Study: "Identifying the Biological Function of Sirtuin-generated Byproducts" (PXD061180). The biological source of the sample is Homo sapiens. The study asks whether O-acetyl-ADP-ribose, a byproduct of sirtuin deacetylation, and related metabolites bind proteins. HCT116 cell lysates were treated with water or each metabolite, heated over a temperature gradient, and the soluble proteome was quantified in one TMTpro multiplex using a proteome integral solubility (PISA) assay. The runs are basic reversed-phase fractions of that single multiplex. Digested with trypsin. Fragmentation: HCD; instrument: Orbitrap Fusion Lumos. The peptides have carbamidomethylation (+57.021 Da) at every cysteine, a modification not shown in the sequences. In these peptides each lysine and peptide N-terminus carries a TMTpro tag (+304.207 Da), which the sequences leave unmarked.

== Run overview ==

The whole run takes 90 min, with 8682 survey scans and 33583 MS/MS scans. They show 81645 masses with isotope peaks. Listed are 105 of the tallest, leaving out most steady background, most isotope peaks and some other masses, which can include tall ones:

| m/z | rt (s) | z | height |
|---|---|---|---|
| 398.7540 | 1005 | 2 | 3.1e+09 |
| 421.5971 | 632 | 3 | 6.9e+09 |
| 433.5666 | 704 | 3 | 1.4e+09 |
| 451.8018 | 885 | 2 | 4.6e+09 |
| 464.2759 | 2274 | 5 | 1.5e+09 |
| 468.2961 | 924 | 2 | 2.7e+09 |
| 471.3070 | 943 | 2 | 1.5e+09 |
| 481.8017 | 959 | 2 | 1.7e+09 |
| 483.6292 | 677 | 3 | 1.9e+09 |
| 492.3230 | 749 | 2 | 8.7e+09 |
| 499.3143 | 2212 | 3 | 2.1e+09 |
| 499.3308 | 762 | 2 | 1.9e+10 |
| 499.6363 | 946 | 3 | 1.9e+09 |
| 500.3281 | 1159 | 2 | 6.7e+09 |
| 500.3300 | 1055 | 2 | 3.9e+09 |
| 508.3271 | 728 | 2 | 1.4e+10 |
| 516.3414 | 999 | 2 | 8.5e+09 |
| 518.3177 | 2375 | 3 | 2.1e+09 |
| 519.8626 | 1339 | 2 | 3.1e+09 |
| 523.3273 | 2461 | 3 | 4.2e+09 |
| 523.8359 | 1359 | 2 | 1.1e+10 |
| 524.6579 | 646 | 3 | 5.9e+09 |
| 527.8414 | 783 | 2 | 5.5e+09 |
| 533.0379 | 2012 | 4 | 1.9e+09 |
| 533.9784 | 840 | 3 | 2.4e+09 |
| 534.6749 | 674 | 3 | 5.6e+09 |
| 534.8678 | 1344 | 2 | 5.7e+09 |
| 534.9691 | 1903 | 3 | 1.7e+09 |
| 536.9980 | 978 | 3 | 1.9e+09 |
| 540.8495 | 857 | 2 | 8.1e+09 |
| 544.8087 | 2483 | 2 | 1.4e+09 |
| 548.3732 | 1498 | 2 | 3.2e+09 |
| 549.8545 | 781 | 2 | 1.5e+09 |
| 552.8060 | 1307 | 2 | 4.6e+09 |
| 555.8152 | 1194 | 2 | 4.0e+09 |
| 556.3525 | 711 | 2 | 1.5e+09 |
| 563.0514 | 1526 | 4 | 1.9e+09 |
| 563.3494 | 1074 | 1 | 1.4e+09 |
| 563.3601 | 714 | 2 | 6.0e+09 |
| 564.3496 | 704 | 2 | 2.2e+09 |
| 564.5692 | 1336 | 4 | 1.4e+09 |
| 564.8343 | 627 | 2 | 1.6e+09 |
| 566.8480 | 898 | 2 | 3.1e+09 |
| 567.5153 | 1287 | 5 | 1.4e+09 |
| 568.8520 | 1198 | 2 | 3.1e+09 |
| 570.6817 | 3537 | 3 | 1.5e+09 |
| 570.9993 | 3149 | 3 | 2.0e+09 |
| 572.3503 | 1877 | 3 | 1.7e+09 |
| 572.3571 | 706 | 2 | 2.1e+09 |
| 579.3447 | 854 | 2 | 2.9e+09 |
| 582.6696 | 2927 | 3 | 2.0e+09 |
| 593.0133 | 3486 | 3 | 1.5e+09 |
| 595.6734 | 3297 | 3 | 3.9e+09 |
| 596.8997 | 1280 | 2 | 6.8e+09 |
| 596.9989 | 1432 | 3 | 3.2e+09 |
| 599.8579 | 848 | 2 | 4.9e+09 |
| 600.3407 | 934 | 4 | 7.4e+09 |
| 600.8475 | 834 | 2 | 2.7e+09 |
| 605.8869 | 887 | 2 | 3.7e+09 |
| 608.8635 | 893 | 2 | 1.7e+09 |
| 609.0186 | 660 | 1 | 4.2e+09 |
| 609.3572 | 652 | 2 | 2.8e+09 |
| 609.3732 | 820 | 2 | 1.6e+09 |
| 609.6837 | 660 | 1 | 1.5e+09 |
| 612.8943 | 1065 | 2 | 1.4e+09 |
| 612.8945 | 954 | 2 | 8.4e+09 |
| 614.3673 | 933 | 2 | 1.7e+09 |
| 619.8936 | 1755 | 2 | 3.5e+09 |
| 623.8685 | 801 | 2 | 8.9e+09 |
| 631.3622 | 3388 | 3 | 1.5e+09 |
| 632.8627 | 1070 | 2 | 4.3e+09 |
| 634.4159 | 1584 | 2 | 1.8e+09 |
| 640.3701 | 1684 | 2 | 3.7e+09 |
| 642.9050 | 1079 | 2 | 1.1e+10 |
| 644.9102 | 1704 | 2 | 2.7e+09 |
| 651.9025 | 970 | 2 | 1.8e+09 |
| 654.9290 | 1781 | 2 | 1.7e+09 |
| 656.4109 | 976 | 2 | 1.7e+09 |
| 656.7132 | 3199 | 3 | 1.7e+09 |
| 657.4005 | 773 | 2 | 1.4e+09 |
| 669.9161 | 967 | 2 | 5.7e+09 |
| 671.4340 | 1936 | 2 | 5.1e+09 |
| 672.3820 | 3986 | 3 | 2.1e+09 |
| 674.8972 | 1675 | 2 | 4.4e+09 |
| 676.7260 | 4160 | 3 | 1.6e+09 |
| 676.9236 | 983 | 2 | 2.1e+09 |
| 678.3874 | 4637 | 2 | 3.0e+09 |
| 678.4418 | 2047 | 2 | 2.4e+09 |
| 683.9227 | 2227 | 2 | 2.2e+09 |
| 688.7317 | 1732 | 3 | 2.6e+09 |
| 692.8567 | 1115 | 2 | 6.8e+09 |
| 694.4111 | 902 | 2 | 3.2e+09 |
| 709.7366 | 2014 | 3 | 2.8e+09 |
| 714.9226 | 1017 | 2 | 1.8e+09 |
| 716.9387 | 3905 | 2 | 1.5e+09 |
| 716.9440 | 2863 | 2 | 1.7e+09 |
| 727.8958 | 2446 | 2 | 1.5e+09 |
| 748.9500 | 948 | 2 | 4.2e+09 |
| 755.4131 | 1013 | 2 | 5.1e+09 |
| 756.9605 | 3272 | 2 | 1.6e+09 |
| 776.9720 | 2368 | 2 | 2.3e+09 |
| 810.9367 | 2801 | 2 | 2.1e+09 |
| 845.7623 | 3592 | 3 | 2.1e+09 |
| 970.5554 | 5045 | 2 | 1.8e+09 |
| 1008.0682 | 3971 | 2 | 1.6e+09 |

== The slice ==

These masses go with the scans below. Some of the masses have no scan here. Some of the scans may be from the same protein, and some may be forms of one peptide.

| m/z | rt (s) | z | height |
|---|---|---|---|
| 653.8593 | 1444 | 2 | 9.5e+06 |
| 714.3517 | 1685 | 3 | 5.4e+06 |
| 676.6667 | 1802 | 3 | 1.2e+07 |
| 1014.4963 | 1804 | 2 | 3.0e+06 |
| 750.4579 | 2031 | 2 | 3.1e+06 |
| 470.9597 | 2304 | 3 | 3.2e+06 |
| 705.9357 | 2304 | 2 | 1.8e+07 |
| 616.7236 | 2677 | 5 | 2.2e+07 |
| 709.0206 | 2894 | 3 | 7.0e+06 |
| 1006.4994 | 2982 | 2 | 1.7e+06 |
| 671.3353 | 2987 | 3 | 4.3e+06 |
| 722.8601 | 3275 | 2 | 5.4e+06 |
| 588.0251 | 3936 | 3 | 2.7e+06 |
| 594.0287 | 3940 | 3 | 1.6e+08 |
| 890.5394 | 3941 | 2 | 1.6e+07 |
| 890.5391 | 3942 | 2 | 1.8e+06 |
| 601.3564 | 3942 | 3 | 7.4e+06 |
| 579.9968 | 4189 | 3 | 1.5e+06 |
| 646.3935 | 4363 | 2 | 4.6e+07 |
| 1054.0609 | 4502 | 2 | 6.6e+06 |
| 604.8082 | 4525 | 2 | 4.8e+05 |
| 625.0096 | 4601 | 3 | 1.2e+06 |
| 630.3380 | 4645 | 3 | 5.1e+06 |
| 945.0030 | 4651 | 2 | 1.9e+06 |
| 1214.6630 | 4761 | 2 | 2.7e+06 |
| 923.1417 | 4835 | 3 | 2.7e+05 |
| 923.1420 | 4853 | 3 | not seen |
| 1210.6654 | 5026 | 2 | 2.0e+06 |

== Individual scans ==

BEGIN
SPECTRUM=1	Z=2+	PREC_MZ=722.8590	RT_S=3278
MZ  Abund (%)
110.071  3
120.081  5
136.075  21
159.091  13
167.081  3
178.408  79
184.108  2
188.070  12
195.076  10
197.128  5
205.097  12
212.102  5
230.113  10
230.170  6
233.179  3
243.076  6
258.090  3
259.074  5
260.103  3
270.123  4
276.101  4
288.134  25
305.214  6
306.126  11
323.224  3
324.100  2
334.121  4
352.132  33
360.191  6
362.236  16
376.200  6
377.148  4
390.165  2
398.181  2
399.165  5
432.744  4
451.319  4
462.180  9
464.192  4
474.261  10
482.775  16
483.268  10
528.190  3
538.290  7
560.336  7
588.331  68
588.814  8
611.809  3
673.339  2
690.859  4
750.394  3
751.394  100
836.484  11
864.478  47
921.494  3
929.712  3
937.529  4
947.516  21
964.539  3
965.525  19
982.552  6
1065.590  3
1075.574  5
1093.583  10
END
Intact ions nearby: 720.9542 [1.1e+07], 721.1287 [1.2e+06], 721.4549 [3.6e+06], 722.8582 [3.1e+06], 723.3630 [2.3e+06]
Peptide matches:
* GPEYLTQM[Oxidation]W (0.99)
Fragment matches:
136.08,imm(Y)
159.09,imm(W)
205.10,y1
212.10,int TQ-H2O
230.11,int TQ
276.10,int QM[Oxidation]
288.13,y2-CH4SO
305.21,whole tag
334.12,y2-H2O
352.13,y2
362.24,b1
377.15,int TQM[Oxidation]
390.17,int PEY
462.18,y3-H2O
560.34,a3
588.33,b3
690.86,parent-CH4SO++
751.39,b4
836.48,a5
864.48,b5
937.53,a6
947.52,b6-H2O
965.53,b6
1065.59,a7
1075.57,b7-H2O
1093.58,b7

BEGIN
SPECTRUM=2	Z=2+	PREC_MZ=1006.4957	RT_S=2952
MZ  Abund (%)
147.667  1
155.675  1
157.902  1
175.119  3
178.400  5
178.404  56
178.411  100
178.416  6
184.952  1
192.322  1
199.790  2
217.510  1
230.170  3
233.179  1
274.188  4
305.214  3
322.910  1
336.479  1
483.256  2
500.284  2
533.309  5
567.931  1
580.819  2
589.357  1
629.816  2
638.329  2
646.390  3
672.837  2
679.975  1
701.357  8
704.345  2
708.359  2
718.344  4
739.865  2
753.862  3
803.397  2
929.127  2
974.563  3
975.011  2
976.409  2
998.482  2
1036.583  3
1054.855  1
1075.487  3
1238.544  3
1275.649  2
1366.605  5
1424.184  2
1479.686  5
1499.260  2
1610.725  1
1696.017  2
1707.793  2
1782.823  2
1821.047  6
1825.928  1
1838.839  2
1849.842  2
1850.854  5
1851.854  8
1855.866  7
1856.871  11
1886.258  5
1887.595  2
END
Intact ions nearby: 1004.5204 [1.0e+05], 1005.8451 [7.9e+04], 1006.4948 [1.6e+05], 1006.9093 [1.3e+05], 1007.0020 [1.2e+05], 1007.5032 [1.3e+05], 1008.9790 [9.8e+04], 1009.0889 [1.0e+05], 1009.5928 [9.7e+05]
Peptide matches:
* PMLQYVCDNSPEVR (0.90)
Fragment matches:
175.12,y1
274.19,y2
305.21,whole tag
483.26,y4-NH3
500.28,y4
533.31,b2
646.39,b3
701.36,y6
976.41,y8
1036.58,b6
1075.49,y9
1238.54,y10
1366.61,y11
1479.69,y12
1610.73,y13

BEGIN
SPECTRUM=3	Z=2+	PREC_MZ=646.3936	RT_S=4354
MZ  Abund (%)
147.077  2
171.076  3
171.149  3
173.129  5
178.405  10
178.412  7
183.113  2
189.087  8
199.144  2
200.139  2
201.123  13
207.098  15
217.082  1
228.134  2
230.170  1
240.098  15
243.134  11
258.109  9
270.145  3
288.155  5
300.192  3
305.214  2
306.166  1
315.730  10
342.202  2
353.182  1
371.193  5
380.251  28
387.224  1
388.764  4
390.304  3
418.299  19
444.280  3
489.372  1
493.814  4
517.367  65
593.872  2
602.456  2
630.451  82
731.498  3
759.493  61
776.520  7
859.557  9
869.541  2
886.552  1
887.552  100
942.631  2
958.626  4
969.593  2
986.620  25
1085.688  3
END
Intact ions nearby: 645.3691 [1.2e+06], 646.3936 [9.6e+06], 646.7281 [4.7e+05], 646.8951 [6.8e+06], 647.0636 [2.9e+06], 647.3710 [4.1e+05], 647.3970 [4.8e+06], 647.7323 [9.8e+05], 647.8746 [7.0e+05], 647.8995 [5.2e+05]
Peptide matches:
* LVLEQVVTS (0.99)
Fragment matches:
171.15,int VV-CO
173.13,int VT-CO
183.11,int VT-H2O
189.09,y2-H2O
199.14,int VV
200.14,int QV-CO
201.12,int VT
207.10,y2
228.13,int QV
240.10,int EQ-H2O
243.13,int LE
258.11,int EQ
288.16,y3-H2O
300.19,int VVT
305.21,whole tag
306.17,y3
342.20,int VLE
353.18,int LEQ-H2O
371.19,int LEQ
387.22,y4-H2O
390.30,a1
418.30,b1
489.37,a2
517.37,b2
602.46,a3
630.45,b3
731.50,a4
759.49,b4
859.56,a5
869.54,b5-H2O
887.55,b5
958.63,a6
969.59,b6-NH3
986.62,b6
1085.69,b7

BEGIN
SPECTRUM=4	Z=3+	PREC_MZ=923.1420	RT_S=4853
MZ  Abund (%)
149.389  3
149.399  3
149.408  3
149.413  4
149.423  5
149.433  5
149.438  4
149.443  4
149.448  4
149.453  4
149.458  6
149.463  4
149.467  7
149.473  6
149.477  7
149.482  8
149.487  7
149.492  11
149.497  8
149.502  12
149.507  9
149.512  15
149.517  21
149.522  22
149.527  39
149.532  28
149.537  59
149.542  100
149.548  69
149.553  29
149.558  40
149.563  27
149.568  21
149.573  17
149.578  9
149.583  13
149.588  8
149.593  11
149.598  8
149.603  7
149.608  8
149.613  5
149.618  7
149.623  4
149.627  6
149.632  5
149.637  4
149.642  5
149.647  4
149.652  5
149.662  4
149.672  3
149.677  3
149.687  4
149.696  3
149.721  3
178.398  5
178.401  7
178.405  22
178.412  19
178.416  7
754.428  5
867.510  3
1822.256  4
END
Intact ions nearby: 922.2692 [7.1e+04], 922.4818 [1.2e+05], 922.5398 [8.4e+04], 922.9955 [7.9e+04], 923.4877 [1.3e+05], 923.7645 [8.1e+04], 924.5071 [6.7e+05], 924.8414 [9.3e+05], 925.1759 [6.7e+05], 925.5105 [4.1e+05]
Peptide matches:
* VGSSFGLTWDANDM[Oxidation]VISTDK (0.60)
Fragment matches:
754.43,y4
867.51,y5

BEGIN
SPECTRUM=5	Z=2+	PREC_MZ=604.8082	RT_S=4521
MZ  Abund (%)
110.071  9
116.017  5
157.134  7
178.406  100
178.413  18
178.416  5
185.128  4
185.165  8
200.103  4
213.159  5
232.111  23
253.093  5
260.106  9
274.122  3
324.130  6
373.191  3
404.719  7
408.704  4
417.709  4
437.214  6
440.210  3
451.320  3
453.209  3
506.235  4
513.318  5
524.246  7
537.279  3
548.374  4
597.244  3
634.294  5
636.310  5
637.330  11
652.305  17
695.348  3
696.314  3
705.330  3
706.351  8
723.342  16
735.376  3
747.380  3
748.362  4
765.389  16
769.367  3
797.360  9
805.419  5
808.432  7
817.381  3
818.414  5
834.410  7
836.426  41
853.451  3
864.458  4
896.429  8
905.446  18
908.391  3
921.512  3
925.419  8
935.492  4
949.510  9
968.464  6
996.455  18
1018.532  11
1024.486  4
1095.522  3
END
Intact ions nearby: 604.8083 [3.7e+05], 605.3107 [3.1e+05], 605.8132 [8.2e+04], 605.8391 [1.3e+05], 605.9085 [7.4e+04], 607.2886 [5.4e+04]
Peptide matches: no peptide assigned

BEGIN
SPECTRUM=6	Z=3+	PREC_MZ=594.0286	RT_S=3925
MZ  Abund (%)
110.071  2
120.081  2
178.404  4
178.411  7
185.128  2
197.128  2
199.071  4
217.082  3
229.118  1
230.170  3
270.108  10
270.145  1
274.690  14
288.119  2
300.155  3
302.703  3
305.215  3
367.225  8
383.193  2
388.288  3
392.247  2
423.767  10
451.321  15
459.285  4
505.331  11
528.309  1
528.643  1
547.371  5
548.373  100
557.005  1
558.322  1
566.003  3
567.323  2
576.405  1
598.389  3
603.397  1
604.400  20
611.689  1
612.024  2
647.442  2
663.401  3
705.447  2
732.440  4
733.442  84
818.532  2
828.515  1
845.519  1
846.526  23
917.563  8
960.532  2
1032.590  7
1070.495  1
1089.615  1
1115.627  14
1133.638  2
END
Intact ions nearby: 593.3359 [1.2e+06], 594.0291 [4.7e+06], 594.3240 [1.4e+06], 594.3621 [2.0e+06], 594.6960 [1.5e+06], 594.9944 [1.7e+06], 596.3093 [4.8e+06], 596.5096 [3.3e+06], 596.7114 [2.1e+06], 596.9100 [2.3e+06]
Peptide matches:
* SLVEIADTVPK (0.99)
Fragment matches:
185.13,int IA
197.13,int VP
199.07,int DT-H2O
217.08,int DT
229.12,int VE
270.11,int ADT-H2O
274.69,y2++
288.12,int ADT
300.16,int IAD
305.22,whole tag
392.25,b1
451.32,y1
505.33,b2
548.37,y2
576.41,a3
604.40,b3
647.44,y3
705.45,a4
733.44,b4
818.53,a5
828.52,b5-H2O
846.53,b5
917.56,b6
1032.59,b7
1115.63,b8-H2O
1133.64,b8

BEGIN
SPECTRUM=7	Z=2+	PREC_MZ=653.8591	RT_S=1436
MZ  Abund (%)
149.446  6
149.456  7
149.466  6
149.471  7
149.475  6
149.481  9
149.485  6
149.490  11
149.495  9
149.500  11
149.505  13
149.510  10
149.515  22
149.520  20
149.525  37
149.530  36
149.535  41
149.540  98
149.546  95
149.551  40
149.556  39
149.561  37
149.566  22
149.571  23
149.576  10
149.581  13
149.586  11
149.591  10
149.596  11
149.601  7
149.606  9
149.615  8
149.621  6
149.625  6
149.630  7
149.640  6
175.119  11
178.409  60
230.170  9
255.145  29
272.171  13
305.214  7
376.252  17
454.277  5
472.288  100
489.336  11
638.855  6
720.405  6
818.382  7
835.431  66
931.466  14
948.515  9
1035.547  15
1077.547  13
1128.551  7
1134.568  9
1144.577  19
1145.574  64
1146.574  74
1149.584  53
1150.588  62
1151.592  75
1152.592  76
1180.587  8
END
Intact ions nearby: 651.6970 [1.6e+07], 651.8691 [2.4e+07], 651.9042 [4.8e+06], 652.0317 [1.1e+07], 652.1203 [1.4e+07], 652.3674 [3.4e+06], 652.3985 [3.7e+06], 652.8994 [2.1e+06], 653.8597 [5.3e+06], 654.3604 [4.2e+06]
Peptide matches:
* ALCADLSPR (0.99)
Fragment matches:
175.12,y1
255.15,y2-NH3
272.17,y2
305.21,whole tag
376.25,b1
454.28,y4-H2O
472.29,y4
489.34,b2
720.41,b4
818.38,y7
835.43,b5
931.47,y8
948.52,b6
1035.55,b7

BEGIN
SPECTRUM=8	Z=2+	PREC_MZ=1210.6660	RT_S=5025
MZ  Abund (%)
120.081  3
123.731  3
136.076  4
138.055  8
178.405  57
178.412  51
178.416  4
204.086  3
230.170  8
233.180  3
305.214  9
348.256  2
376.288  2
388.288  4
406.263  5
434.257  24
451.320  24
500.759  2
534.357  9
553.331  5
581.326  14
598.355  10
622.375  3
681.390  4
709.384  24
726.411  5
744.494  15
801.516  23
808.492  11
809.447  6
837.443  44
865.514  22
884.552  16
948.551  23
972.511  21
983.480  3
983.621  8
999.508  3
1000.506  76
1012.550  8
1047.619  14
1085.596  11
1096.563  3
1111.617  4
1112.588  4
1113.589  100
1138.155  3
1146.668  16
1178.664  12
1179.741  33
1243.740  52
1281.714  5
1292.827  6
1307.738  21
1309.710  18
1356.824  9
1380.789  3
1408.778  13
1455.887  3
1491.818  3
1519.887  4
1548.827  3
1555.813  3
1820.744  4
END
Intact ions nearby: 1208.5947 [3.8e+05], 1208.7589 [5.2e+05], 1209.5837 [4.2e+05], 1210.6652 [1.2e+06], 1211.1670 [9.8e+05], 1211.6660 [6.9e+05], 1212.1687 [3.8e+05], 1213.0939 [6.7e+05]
Peptide matches:
* EFQQYLPVVM[Oxidation]GPLM[Oxidation]K (0.99)
Fragment matches:
120.08,imm(F)
136.08,imm(Y)
305.21,whole tag
406.26,a1
434.26,b1
451.32,y1
534.36,y2-CH4SO
553.33,a2
581.33,b2
598.36,y2
681.39,a3
709.38,b3
744.49,y4-CH4SO
801.52,y5-CH4SO
808.49,y4
809.45,a4
837.44,b4
865.51,y5
948.55,y6-CH4SO
972.51,a5
983.48,b5-NH3
1000.51,b5
1012.55,y6
1047.62,y7-CH4SO
1085.60,a6
1096.56,b6-NH3
1111.62,y7
1113.59,b6
1178.66,parent-CH4SO++
1243.74,y9-CH4SO
1281.71,a8
1307.74,y9
1309.71,b8
1356.82,y10-CH4SO
1380.79,a9
1408.78,b9
1491.82,b10-CH4SO
1519.89,y11-CH4SO
1555.81,b10

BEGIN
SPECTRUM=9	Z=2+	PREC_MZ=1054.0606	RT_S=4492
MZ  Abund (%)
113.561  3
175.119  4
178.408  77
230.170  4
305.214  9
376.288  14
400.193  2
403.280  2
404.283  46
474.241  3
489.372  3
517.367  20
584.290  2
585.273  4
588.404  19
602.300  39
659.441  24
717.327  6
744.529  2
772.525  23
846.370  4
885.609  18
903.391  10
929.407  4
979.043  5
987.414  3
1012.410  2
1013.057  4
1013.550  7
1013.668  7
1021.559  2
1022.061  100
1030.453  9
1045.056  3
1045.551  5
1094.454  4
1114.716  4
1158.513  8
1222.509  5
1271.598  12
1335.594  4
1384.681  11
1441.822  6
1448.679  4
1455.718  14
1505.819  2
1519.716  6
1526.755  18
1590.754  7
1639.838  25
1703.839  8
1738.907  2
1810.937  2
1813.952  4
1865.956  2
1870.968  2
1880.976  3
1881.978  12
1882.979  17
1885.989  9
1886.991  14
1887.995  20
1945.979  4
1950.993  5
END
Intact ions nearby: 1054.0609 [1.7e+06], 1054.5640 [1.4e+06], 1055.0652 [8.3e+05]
Peptide matches:
* VIAALLQTM[Oxidation]EDQGNQR (0.99)
Fragment matches:
175.12,y1
305.21,whole tag
376.29,a1
400.19,y3-NH3
404.28,b1
474.24,y4
489.37,a2
517.37,b2
585.27,y5-NH3
588.40,b3
602.30,y5
659.44,b4
717.33,y6
744.53,a5
772.53,b5
846.37,y7
885.61,b6
929.41,y8-CH4SO
1013.67,b7
1022.06,parent-CH4SO++
1030.45,y9-CH4SO
1045.06,parent-H2O++
1045.55,parent-NH3++
1094.45,y9
1114.72,b8
1158.51,y10-CH4SO
1222.51,y10
1271.60,y11-CH4SO
1335.59,y11
1384.68,y12-CH4SO
1441.82,b11-CH4SO
1448.68,y12
1455.72,y13-CH4SO
1505.82,b11
1519.72,y13
1526.76,y14-CH4SO
1590.75,y14
1639.84,y15-CH4SO
1703.84,y15

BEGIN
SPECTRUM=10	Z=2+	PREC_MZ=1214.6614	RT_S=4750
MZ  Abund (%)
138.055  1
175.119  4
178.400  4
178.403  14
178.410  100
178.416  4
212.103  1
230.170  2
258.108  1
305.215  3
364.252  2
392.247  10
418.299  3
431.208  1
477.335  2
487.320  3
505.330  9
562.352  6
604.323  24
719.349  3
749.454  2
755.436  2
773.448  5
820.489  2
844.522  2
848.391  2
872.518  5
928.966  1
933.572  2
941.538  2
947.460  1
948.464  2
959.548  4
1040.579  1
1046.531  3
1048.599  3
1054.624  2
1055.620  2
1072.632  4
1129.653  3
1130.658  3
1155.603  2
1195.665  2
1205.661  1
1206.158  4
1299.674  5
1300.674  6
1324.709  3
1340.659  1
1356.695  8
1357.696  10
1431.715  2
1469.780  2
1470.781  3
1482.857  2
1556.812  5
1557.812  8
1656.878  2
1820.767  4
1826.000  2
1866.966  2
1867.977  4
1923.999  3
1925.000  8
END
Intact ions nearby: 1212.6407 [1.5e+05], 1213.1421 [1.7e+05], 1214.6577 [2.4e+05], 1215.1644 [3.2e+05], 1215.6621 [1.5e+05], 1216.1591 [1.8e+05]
Peptide matches:
* SIGPNVSLGPGVVVEDGVCIR (0.99)
Fragment matches:
175.12,y1
212.10,int GPG
305.22,whole tag
364.25,a1
392.25,b1
431.21,y3-NH3
477.34,a2
487.32,b2-H2O
505.33,b2
562.35,b3
604.32,y5
719.35,y6
755.44,b5-H2O
773.45,b5
844.52,a6
848.39,y7
872.52,b6
941.54,b7-H2O
947.46,y8
948.46,y8 iso1
959.55,b7
1046.53,y9
1054.62,b8-H2O
1055.62,b8-H2O iso1
1072.63,b8
1129.65,b9
1130.66,b9 iso1
1205.66,parent-H2O++
1206.16,parent-NH3++
1299.67,y12
1300.67,y12 iso1
1356.70,y13
1357.70,y13 iso1
1469.78,y14
1470.78,y14 iso1
1556.81,y15
1557.81,y15 iso1
1866.97,y18
1924.00,y19

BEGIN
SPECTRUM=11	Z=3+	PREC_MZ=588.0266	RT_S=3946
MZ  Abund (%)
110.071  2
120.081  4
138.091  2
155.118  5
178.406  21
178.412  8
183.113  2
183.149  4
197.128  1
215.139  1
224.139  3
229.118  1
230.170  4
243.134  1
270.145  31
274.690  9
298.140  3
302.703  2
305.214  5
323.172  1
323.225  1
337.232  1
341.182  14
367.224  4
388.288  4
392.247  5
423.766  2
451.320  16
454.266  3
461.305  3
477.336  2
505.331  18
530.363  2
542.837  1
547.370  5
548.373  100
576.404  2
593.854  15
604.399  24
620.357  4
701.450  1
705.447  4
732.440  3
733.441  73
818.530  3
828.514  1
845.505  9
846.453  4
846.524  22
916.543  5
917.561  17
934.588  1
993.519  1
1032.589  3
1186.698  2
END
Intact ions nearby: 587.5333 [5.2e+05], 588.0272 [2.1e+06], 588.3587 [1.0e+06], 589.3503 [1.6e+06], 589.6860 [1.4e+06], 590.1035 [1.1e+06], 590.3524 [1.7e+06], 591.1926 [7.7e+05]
Against scan 6, the neutral mass is about 18.01 Da lighter. Shared peaks include scan 6's b3, b4, b5, b6, b7, y1, y2 and y2++.
Peptide matches:
* SLVEIADT[Dehydrated]VPK (0.80)
* SLVEIAD[Dehydrated]TVPK (0.05)
Fragment matches under the best match:
155.12,int T[Dehydrated]V-CO
183.11,int T[Dehydrated]V
197.13,int VP
215.14,int EI-CO
229.12,int VE
243.13,int EI
274.69,y2++
298.14,int DT[Dehydrated]V
305.21,whole tag
392.25,b1
451.32,y1
477.34,a2
505.33,b2
530.36,y2-H2O
548.37,y2
576.40,a3
604.40,b3
705.45,a4
733.44,b4
818.53,a5
828.51,b5-H2O
845.51,y5
846.52,b5
916.54,y6
917.56,b6
1032.59,b7

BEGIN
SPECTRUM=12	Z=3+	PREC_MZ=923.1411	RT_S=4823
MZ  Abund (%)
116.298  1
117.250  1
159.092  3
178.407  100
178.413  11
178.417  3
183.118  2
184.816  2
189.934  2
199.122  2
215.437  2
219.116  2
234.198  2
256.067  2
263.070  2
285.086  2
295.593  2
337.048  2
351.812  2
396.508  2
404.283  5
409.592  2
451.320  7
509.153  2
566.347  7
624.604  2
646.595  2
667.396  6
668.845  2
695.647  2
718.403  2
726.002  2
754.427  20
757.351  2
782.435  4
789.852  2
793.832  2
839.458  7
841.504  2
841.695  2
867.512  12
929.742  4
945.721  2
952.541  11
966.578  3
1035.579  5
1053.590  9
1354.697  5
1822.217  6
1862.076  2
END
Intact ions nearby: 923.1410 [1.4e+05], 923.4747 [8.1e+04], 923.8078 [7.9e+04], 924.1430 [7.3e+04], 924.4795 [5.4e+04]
Peptide matches:
* VGSSFGLTWDANDM[Oxidation]VISTDK (0.98)
Fragment matches:
159.09,imm(W)
404.28,b1
451.32,y1
566.35,y2
667.40,y3
754.43,y4
782.44,b5
839.46,b6
867.51,y5
952.54,b7
966.58,y6
1035.58,b8-H2O
1053.59,b8
1354.70,b10

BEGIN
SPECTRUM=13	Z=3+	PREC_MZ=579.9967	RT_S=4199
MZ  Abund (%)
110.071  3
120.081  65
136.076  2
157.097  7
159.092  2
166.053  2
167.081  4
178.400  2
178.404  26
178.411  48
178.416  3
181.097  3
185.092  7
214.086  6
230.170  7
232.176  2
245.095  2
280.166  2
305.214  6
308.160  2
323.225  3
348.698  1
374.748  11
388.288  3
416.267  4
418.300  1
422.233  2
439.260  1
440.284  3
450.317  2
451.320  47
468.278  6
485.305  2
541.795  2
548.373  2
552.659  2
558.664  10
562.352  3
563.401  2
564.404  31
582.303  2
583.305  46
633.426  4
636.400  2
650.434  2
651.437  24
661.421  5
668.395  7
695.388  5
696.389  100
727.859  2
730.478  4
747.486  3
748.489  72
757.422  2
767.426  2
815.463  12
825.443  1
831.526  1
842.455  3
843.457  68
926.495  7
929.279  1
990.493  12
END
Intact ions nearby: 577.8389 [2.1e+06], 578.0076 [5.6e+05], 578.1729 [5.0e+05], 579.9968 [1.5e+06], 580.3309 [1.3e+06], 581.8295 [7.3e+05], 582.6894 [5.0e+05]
Peptide matches:
* YDLFM[Oxidation]PSLK (0.90)
* YDIFM[Oxidation]PSLK (0.05)
Fragment matches under the best match:
120.08,imm(F)
136.08,imm(Y)
157.10,int PS-CO
167.08,int PS-H2O
185.09,int PS
245.10,int M[Oxidation]P
305.21,whole tag
374.75,y4++
439.26,y5-H2O++
440.28,a1
451.32,y1
468.28,b1
558.66,parent-CH4SO+++
564.40,y2
583.31,b2
633.43,y3-H2O
651.44,y3
668.40,a3
696.39,b3
730.48,y4-H2O
748.49,y4
815.46,a4
825.44,b4-H2O
831.53,y5-CH4SO
843.46,b4
926.50,b5-CH4SO
990.49,b5

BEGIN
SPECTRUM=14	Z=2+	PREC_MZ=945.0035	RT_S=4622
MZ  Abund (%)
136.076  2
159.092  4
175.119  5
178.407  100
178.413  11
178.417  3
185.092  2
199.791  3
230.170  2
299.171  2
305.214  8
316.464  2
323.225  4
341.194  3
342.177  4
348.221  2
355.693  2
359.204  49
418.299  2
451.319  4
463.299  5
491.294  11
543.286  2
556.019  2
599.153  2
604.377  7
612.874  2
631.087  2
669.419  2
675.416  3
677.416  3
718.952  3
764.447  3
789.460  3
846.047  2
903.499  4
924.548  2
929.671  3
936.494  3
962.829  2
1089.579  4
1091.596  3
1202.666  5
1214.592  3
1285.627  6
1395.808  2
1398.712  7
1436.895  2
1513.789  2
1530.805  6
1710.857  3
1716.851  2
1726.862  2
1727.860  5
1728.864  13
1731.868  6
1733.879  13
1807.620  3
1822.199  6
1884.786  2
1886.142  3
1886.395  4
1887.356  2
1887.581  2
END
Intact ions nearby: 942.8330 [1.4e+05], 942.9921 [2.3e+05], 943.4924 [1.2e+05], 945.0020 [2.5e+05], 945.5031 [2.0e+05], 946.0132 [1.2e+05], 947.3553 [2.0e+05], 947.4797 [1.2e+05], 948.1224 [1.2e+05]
Peptide matches:
* WIANNWINVDPSR (0.99)
Fragment matches:
159.09,imm(W)
175.12,y1
299.17,int IAN
305.21,whole tag
341.19,y3-H2O
342.18,y3-NH3
359.20,y3
463.30,a1
491.29,b1
604.38,b2
675.42,b3
789.46,b4
903.50,b5
936.49,parent-NH3++
1089.58,b6
1202.67,b7
1214.59,y10
1285.63,y11
1398.71,y12
1513.79,b10-NH3
1530.81,b10

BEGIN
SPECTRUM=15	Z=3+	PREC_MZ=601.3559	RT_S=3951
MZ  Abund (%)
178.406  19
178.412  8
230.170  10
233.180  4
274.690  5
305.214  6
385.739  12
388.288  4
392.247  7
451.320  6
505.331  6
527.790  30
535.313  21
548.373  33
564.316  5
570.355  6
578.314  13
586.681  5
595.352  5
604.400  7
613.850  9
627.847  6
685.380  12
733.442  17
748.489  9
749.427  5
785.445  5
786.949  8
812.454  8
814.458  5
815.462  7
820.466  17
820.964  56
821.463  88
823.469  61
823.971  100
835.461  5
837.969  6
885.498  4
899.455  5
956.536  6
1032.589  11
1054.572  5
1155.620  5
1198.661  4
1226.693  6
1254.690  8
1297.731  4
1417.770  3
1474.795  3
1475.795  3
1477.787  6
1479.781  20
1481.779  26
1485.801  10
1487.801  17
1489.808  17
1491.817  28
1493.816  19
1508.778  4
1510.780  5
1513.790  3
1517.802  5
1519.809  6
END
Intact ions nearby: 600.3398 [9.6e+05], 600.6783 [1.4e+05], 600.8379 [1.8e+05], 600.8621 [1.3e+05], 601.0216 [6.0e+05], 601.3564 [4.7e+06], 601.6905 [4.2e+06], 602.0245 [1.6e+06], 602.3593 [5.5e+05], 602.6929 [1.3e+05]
Compared with scan 6, this peptide measures about 21.98 Da heavier. Recurring here: scan 6's b1, b2, b3, b4, y1, y2 and y2++. Shifted by that mass: that scan's b7 to 1054.57, b8 to 1155.62.
Peptide matches:
* SLVEIADTVPK plus a sodium ion in place of a proton (+21.982 Da), site not determined (0.90)
Fragment matches:
274.69,y2++
305.21,whole tag
392.25,b1
451.32,y1
505.33,b2
535.31,y7++
548.37,y2
595.35,parent-H2O+++
604.40,b3
733.44,b4
748.49,y4
885.50,y5
956.54,y6
1054.57,b7
1155.62,b8
1198.66,y8
1226.69,a9
1254.69,b9
1297.73,y9

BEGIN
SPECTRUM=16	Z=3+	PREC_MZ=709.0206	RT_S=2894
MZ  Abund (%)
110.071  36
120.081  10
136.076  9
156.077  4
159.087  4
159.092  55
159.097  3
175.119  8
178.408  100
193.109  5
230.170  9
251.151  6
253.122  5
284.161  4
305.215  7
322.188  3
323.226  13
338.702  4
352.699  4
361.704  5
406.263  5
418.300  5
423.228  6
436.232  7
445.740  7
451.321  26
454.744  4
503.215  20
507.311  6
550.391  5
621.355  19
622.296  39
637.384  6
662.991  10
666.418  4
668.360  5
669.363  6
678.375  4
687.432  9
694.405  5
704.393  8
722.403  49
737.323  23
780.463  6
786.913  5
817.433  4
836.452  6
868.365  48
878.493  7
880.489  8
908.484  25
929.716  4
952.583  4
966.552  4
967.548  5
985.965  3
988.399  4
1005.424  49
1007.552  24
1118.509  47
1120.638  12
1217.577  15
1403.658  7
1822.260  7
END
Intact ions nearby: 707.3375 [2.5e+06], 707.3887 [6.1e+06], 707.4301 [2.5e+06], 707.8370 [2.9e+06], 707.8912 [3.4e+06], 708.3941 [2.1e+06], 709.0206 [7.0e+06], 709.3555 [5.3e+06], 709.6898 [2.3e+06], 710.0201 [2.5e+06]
Peptide matches:
* TTNTWVLHMDGENFR (0.99)
Fragment matches:
110.07,imm(H)
120.08,imm(F)
159.09,imm(W)
175.12,y1
251.15,int LH
305.22,whole tag
322.19,y2
406.26,b1
436.23,y3
503.22,y8++
507.31,b2
621.36,b3
622.30,y5
694.41,a4
704.39,b4-H2O
722.40,b4
737.32,y6
868.37,y7
880.49,a5
908.48,b5
988.40,y8-NH3
1005.42,y8
1007.55,b6
1118.51,y9
1120.64,b7
1217.58,y10
1403.66,y11

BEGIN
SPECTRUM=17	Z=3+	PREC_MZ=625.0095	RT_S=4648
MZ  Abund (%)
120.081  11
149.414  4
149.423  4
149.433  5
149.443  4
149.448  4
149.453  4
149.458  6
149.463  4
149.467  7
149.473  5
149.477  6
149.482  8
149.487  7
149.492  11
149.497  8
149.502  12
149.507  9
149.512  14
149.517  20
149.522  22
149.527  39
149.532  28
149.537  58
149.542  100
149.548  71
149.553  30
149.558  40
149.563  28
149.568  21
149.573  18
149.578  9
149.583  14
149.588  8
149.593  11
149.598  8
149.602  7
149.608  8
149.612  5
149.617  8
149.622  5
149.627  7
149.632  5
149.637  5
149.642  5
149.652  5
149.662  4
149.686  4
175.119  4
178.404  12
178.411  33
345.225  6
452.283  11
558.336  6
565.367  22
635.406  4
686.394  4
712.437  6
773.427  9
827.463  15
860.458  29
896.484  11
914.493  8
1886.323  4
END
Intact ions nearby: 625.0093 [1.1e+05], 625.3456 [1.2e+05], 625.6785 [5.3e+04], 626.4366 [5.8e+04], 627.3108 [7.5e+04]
Peptide matches:
* FLFDSVSSQNVGLR (0.99)
Fragment matches:
120.08,imm(F)
175.12,y1
345.23,y3
452.28,b1
558.34,y5
565.37,b2
686.39,y6
712.44,b3
773.43,y7
827.46,b4
860.46,y8
896.48,b5-H2O
914.49,b5

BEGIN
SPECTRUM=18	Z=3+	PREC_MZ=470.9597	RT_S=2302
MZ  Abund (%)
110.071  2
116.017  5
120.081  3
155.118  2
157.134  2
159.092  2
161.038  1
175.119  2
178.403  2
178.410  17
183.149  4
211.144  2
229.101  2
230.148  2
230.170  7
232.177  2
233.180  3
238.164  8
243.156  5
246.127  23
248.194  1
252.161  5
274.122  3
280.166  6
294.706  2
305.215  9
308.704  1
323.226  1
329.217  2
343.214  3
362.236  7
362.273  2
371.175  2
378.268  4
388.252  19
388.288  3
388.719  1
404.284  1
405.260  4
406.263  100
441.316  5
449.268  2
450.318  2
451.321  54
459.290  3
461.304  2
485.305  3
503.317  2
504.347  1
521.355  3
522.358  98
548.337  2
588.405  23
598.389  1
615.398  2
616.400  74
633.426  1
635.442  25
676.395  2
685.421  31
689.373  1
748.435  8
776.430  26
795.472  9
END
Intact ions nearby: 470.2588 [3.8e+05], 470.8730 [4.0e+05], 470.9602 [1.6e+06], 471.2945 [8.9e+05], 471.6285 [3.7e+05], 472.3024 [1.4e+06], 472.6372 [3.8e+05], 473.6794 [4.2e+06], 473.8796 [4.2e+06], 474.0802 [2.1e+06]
Peptide matches:
* TPICIAK (0.99)
Fragment matches:
183.15,int PI-CO
211.14,int PI
246.13,int IC-CO
274.12,int IC
305.22,whole tag
371.18,int PIC
378.27,a1
406.26,b1
451.32,y1
485.31,b2-H2O
503.32,b2
504.35,y2-H2O
522.36,y2
588.41,a3
598.39,b3-H2O
616.40,b3
635.44,y3
748.44,a4
776.43,b4
795.47,y4

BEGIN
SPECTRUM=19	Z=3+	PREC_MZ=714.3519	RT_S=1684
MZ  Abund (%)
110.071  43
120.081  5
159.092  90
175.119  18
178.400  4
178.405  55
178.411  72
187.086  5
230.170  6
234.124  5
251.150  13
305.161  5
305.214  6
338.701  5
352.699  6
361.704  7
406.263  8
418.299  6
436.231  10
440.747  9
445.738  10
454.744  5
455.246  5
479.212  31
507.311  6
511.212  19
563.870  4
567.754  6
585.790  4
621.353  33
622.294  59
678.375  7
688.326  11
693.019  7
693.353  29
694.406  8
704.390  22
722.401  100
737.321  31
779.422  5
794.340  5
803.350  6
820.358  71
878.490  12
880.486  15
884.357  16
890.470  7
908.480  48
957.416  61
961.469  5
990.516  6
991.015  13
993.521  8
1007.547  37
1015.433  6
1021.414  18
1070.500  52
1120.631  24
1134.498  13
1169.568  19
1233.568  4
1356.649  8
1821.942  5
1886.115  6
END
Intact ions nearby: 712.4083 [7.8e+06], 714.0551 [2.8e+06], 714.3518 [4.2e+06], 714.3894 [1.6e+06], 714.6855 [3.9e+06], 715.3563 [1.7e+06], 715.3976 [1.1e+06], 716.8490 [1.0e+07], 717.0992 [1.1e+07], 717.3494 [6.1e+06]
Compared with scan 16, this peptide measures about 15.99 Da heavier. Recurring here: scan 16's b4, b5, b6, b7, y1, y3, y5 and y6. Shifted by that mass, divided by the ion's charge: scan 16's y7 to 884.36, y8 to 1021.41, y8++ to 511.21, y9 to 1134.50, y10 to 1233.57.
Peptide matches:
* TTNTWVLHM[Oxidation]DGENFR (0.99)
Fragment matches:
110.07,imm(H)
120.08,imm(F)
159.09,imm(W)
175.12,y1
251.15,int LH
305.16,y2-NH3
305.21,whole tag
406.26,b1
436.23,y3
479.21,y8-CH4SO++
507.31,b2
511.21,y8++
567.75,y9++
621.35,b3
622.29,y5
693.02,parent-CH4SO+++
694.41,a4
704.39,b4-H2O
722.40,b4
737.32,y6
820.36,y7-CH4SO
880.49,a5
884.36,y7
890.47,b5-H2O
908.48,b5
957.42,y8-CH4SO
990.52,b6-NH3
1007.55,b6
1021.41,y8
1070.50,y9-CH4SO
1120.63,b7
1134.50,y9
1169.57,y10-CH4SO
1233.57,y10

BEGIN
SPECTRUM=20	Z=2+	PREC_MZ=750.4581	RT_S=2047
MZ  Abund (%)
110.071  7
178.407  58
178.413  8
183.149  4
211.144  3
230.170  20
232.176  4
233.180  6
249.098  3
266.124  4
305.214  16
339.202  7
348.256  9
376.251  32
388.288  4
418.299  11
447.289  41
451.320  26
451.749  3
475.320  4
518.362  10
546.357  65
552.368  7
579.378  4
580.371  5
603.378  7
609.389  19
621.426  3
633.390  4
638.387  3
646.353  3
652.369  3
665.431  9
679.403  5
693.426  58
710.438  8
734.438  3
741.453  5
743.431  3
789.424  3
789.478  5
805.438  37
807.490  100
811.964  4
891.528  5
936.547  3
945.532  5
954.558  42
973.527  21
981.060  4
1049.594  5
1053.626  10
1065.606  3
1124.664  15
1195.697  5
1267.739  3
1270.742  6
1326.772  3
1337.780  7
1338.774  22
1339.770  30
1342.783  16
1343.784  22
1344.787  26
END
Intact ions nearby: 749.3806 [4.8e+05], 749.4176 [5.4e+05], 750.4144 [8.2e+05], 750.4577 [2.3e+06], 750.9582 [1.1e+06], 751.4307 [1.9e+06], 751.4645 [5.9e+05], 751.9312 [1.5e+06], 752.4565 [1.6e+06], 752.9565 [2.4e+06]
Peptide matches:
* AAVFPTGTK (0.99)
Fragment matches:
305.21,whole tag
348.26,a1
376.25,b1
447.29,b2
451.32,y1
518.36,a3
546.36,b3
552.37,y2
609.39,y3
665.43,a4
693.43,b4
710.44,y4
741.45,parent-H2O++
789.48,y5-H2O
807.49,y5
891.53,b6
936.55,y6-H2O
954.56,y6
1049.59,b8
1053.63,y7
1124.66,y8

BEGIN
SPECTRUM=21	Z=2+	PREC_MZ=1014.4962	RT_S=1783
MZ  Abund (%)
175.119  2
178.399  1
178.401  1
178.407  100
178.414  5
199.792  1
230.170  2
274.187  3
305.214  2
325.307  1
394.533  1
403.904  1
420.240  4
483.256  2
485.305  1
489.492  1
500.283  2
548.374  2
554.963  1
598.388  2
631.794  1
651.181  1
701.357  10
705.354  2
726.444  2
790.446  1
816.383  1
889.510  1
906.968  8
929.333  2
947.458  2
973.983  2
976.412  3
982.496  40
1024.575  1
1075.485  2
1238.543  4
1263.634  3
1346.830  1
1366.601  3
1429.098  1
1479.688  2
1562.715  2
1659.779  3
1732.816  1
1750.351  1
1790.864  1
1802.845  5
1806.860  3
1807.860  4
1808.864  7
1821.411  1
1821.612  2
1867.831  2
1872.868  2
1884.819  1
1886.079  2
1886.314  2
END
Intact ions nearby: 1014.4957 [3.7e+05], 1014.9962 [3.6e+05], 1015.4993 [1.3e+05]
Relative to scan 2, this peptide measures about 16.00 Da heavier. Recurring here: scan 2's y2, y4, y6, y8, y9, y10, y11 and y12.
Peptide matches:
* PM[Oxidation]LQYVCDNSPEVR (0.90)
Fragment matches:
175.12,y1
274.19,y2
305.21,whole tag
483.26,y4-NH3
485.31,b2-CH4SO
500.28,y4
598.39,b3-CH4SO
701.36,y6
726.44,b4-CH4SO
790.45,b4
816.38,y7
889.51,b5-CH4SO
976.41,y8
982.50,parent-CH4SO++
1075.49,y9
1238.54,y10
1263.63,b8-CH4SO
1366.60,y11
1479.69,y12
1562.72,y13-CH4SO

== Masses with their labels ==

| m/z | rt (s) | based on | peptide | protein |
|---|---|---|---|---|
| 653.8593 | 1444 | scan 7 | ALCADLSPR | XPNPEP1 |
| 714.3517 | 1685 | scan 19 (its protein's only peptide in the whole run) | TTNTWVLHM[Oxidation]DGENFR | FAIM (rests on one peptide) |
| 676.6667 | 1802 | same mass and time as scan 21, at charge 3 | PM[Oxidation]LQYVCDNSPEVR | IPO5 |
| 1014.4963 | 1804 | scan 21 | PM[Oxidation]LQYVCDNSPEVR | IPO5 |
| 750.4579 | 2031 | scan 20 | AAVFPTGTK | XPNPEP1 |
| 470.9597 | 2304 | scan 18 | TPICIAK | XPNPEP1 |
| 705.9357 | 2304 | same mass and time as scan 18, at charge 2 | TPICIAK | XPNPEP1 |
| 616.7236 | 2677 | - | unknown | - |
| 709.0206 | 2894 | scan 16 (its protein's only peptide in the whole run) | TTNTWVLHMDGENFR | FAIM (rests on one peptide) |
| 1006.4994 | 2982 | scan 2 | PMLQYVCDNSPEVR | IPO5 |
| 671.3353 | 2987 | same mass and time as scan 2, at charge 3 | PMLQYVCDNSPEVR | IPO5 |
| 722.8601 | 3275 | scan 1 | GPEYLTQM[Oxidation]W | IPO5 |
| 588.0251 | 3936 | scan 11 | SLVEIADT[Dehydrated]VPK (site uncertain) | IPO5 (or a close relative) |
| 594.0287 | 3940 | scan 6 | SLVEIADTVPK | IPO5 (or a close relative) |
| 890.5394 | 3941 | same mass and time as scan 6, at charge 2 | SLVEIADTVPK | IPO5 (or a close relative) |
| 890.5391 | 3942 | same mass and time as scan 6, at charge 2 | SLVEIADTVPK | IPO5 (or a close relative) |
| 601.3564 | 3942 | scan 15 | SLVEIADTVPK and a sodium ion in place of a proton (+21.982 Da), position not fixed by the fragments | IPO5 (or a close relative) |
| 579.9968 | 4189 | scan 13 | YDLFM[Oxidation]PSLK | IPO5 (or a close relative) |
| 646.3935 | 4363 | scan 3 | LVLEQVVTS | IPO5 |
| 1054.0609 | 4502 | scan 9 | VIAALLQTM[Oxidation]EDQGNQR | IPO5 |
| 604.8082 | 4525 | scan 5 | unknown | - |
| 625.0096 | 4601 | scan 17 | FLFDSVSSQNVGLR | IPO5 |
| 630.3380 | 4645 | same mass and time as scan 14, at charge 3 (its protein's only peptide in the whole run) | WIANNWINVDPSR | P4HTM (rests on one peptide) |
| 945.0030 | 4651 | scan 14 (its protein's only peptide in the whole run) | WIANNWINVDPSR | P4HTM (rests on one peptide) |
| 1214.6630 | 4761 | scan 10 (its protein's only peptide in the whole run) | SIGPNVSLGPGVVVEDGVCIR | GMPPB (rests on one peptide) |
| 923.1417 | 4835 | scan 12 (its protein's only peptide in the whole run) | VGSSFGLTWDANDM[Oxidation]VISTDK | MTUS1 (rests on one peptide) |
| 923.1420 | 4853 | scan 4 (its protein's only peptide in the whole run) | VGSSFGLTWDANDM[Oxidation]VISTDK (uncertain) | MTUS1, if the peptide is right (rests on one peptide) |
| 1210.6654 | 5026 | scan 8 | EFQQYLPVVM[Oxidation]GPLM[Oxidation]K | IPO5 |

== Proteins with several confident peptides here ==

- Scans 1, 2, 3, 6, 8, 9, 11, 13, 15, 17 and 21: 8 peptides of Importin-5 (IPO5, O00410). These scans cover residues 135-148, 239-249, 442-457, 507-515, 531-539, 618-632, 738-746 and 909-922 of its 1097 residues. 2 of the peptides could also come from a close relative.
- Scans 7, 18 and 20: 3 peptides of Xaa-Pro aminopeptidase 1 (XPNPEP1, Q9NQW7). These scans cover residues 277-285, 313-319 and 456-464 of its 623 residues.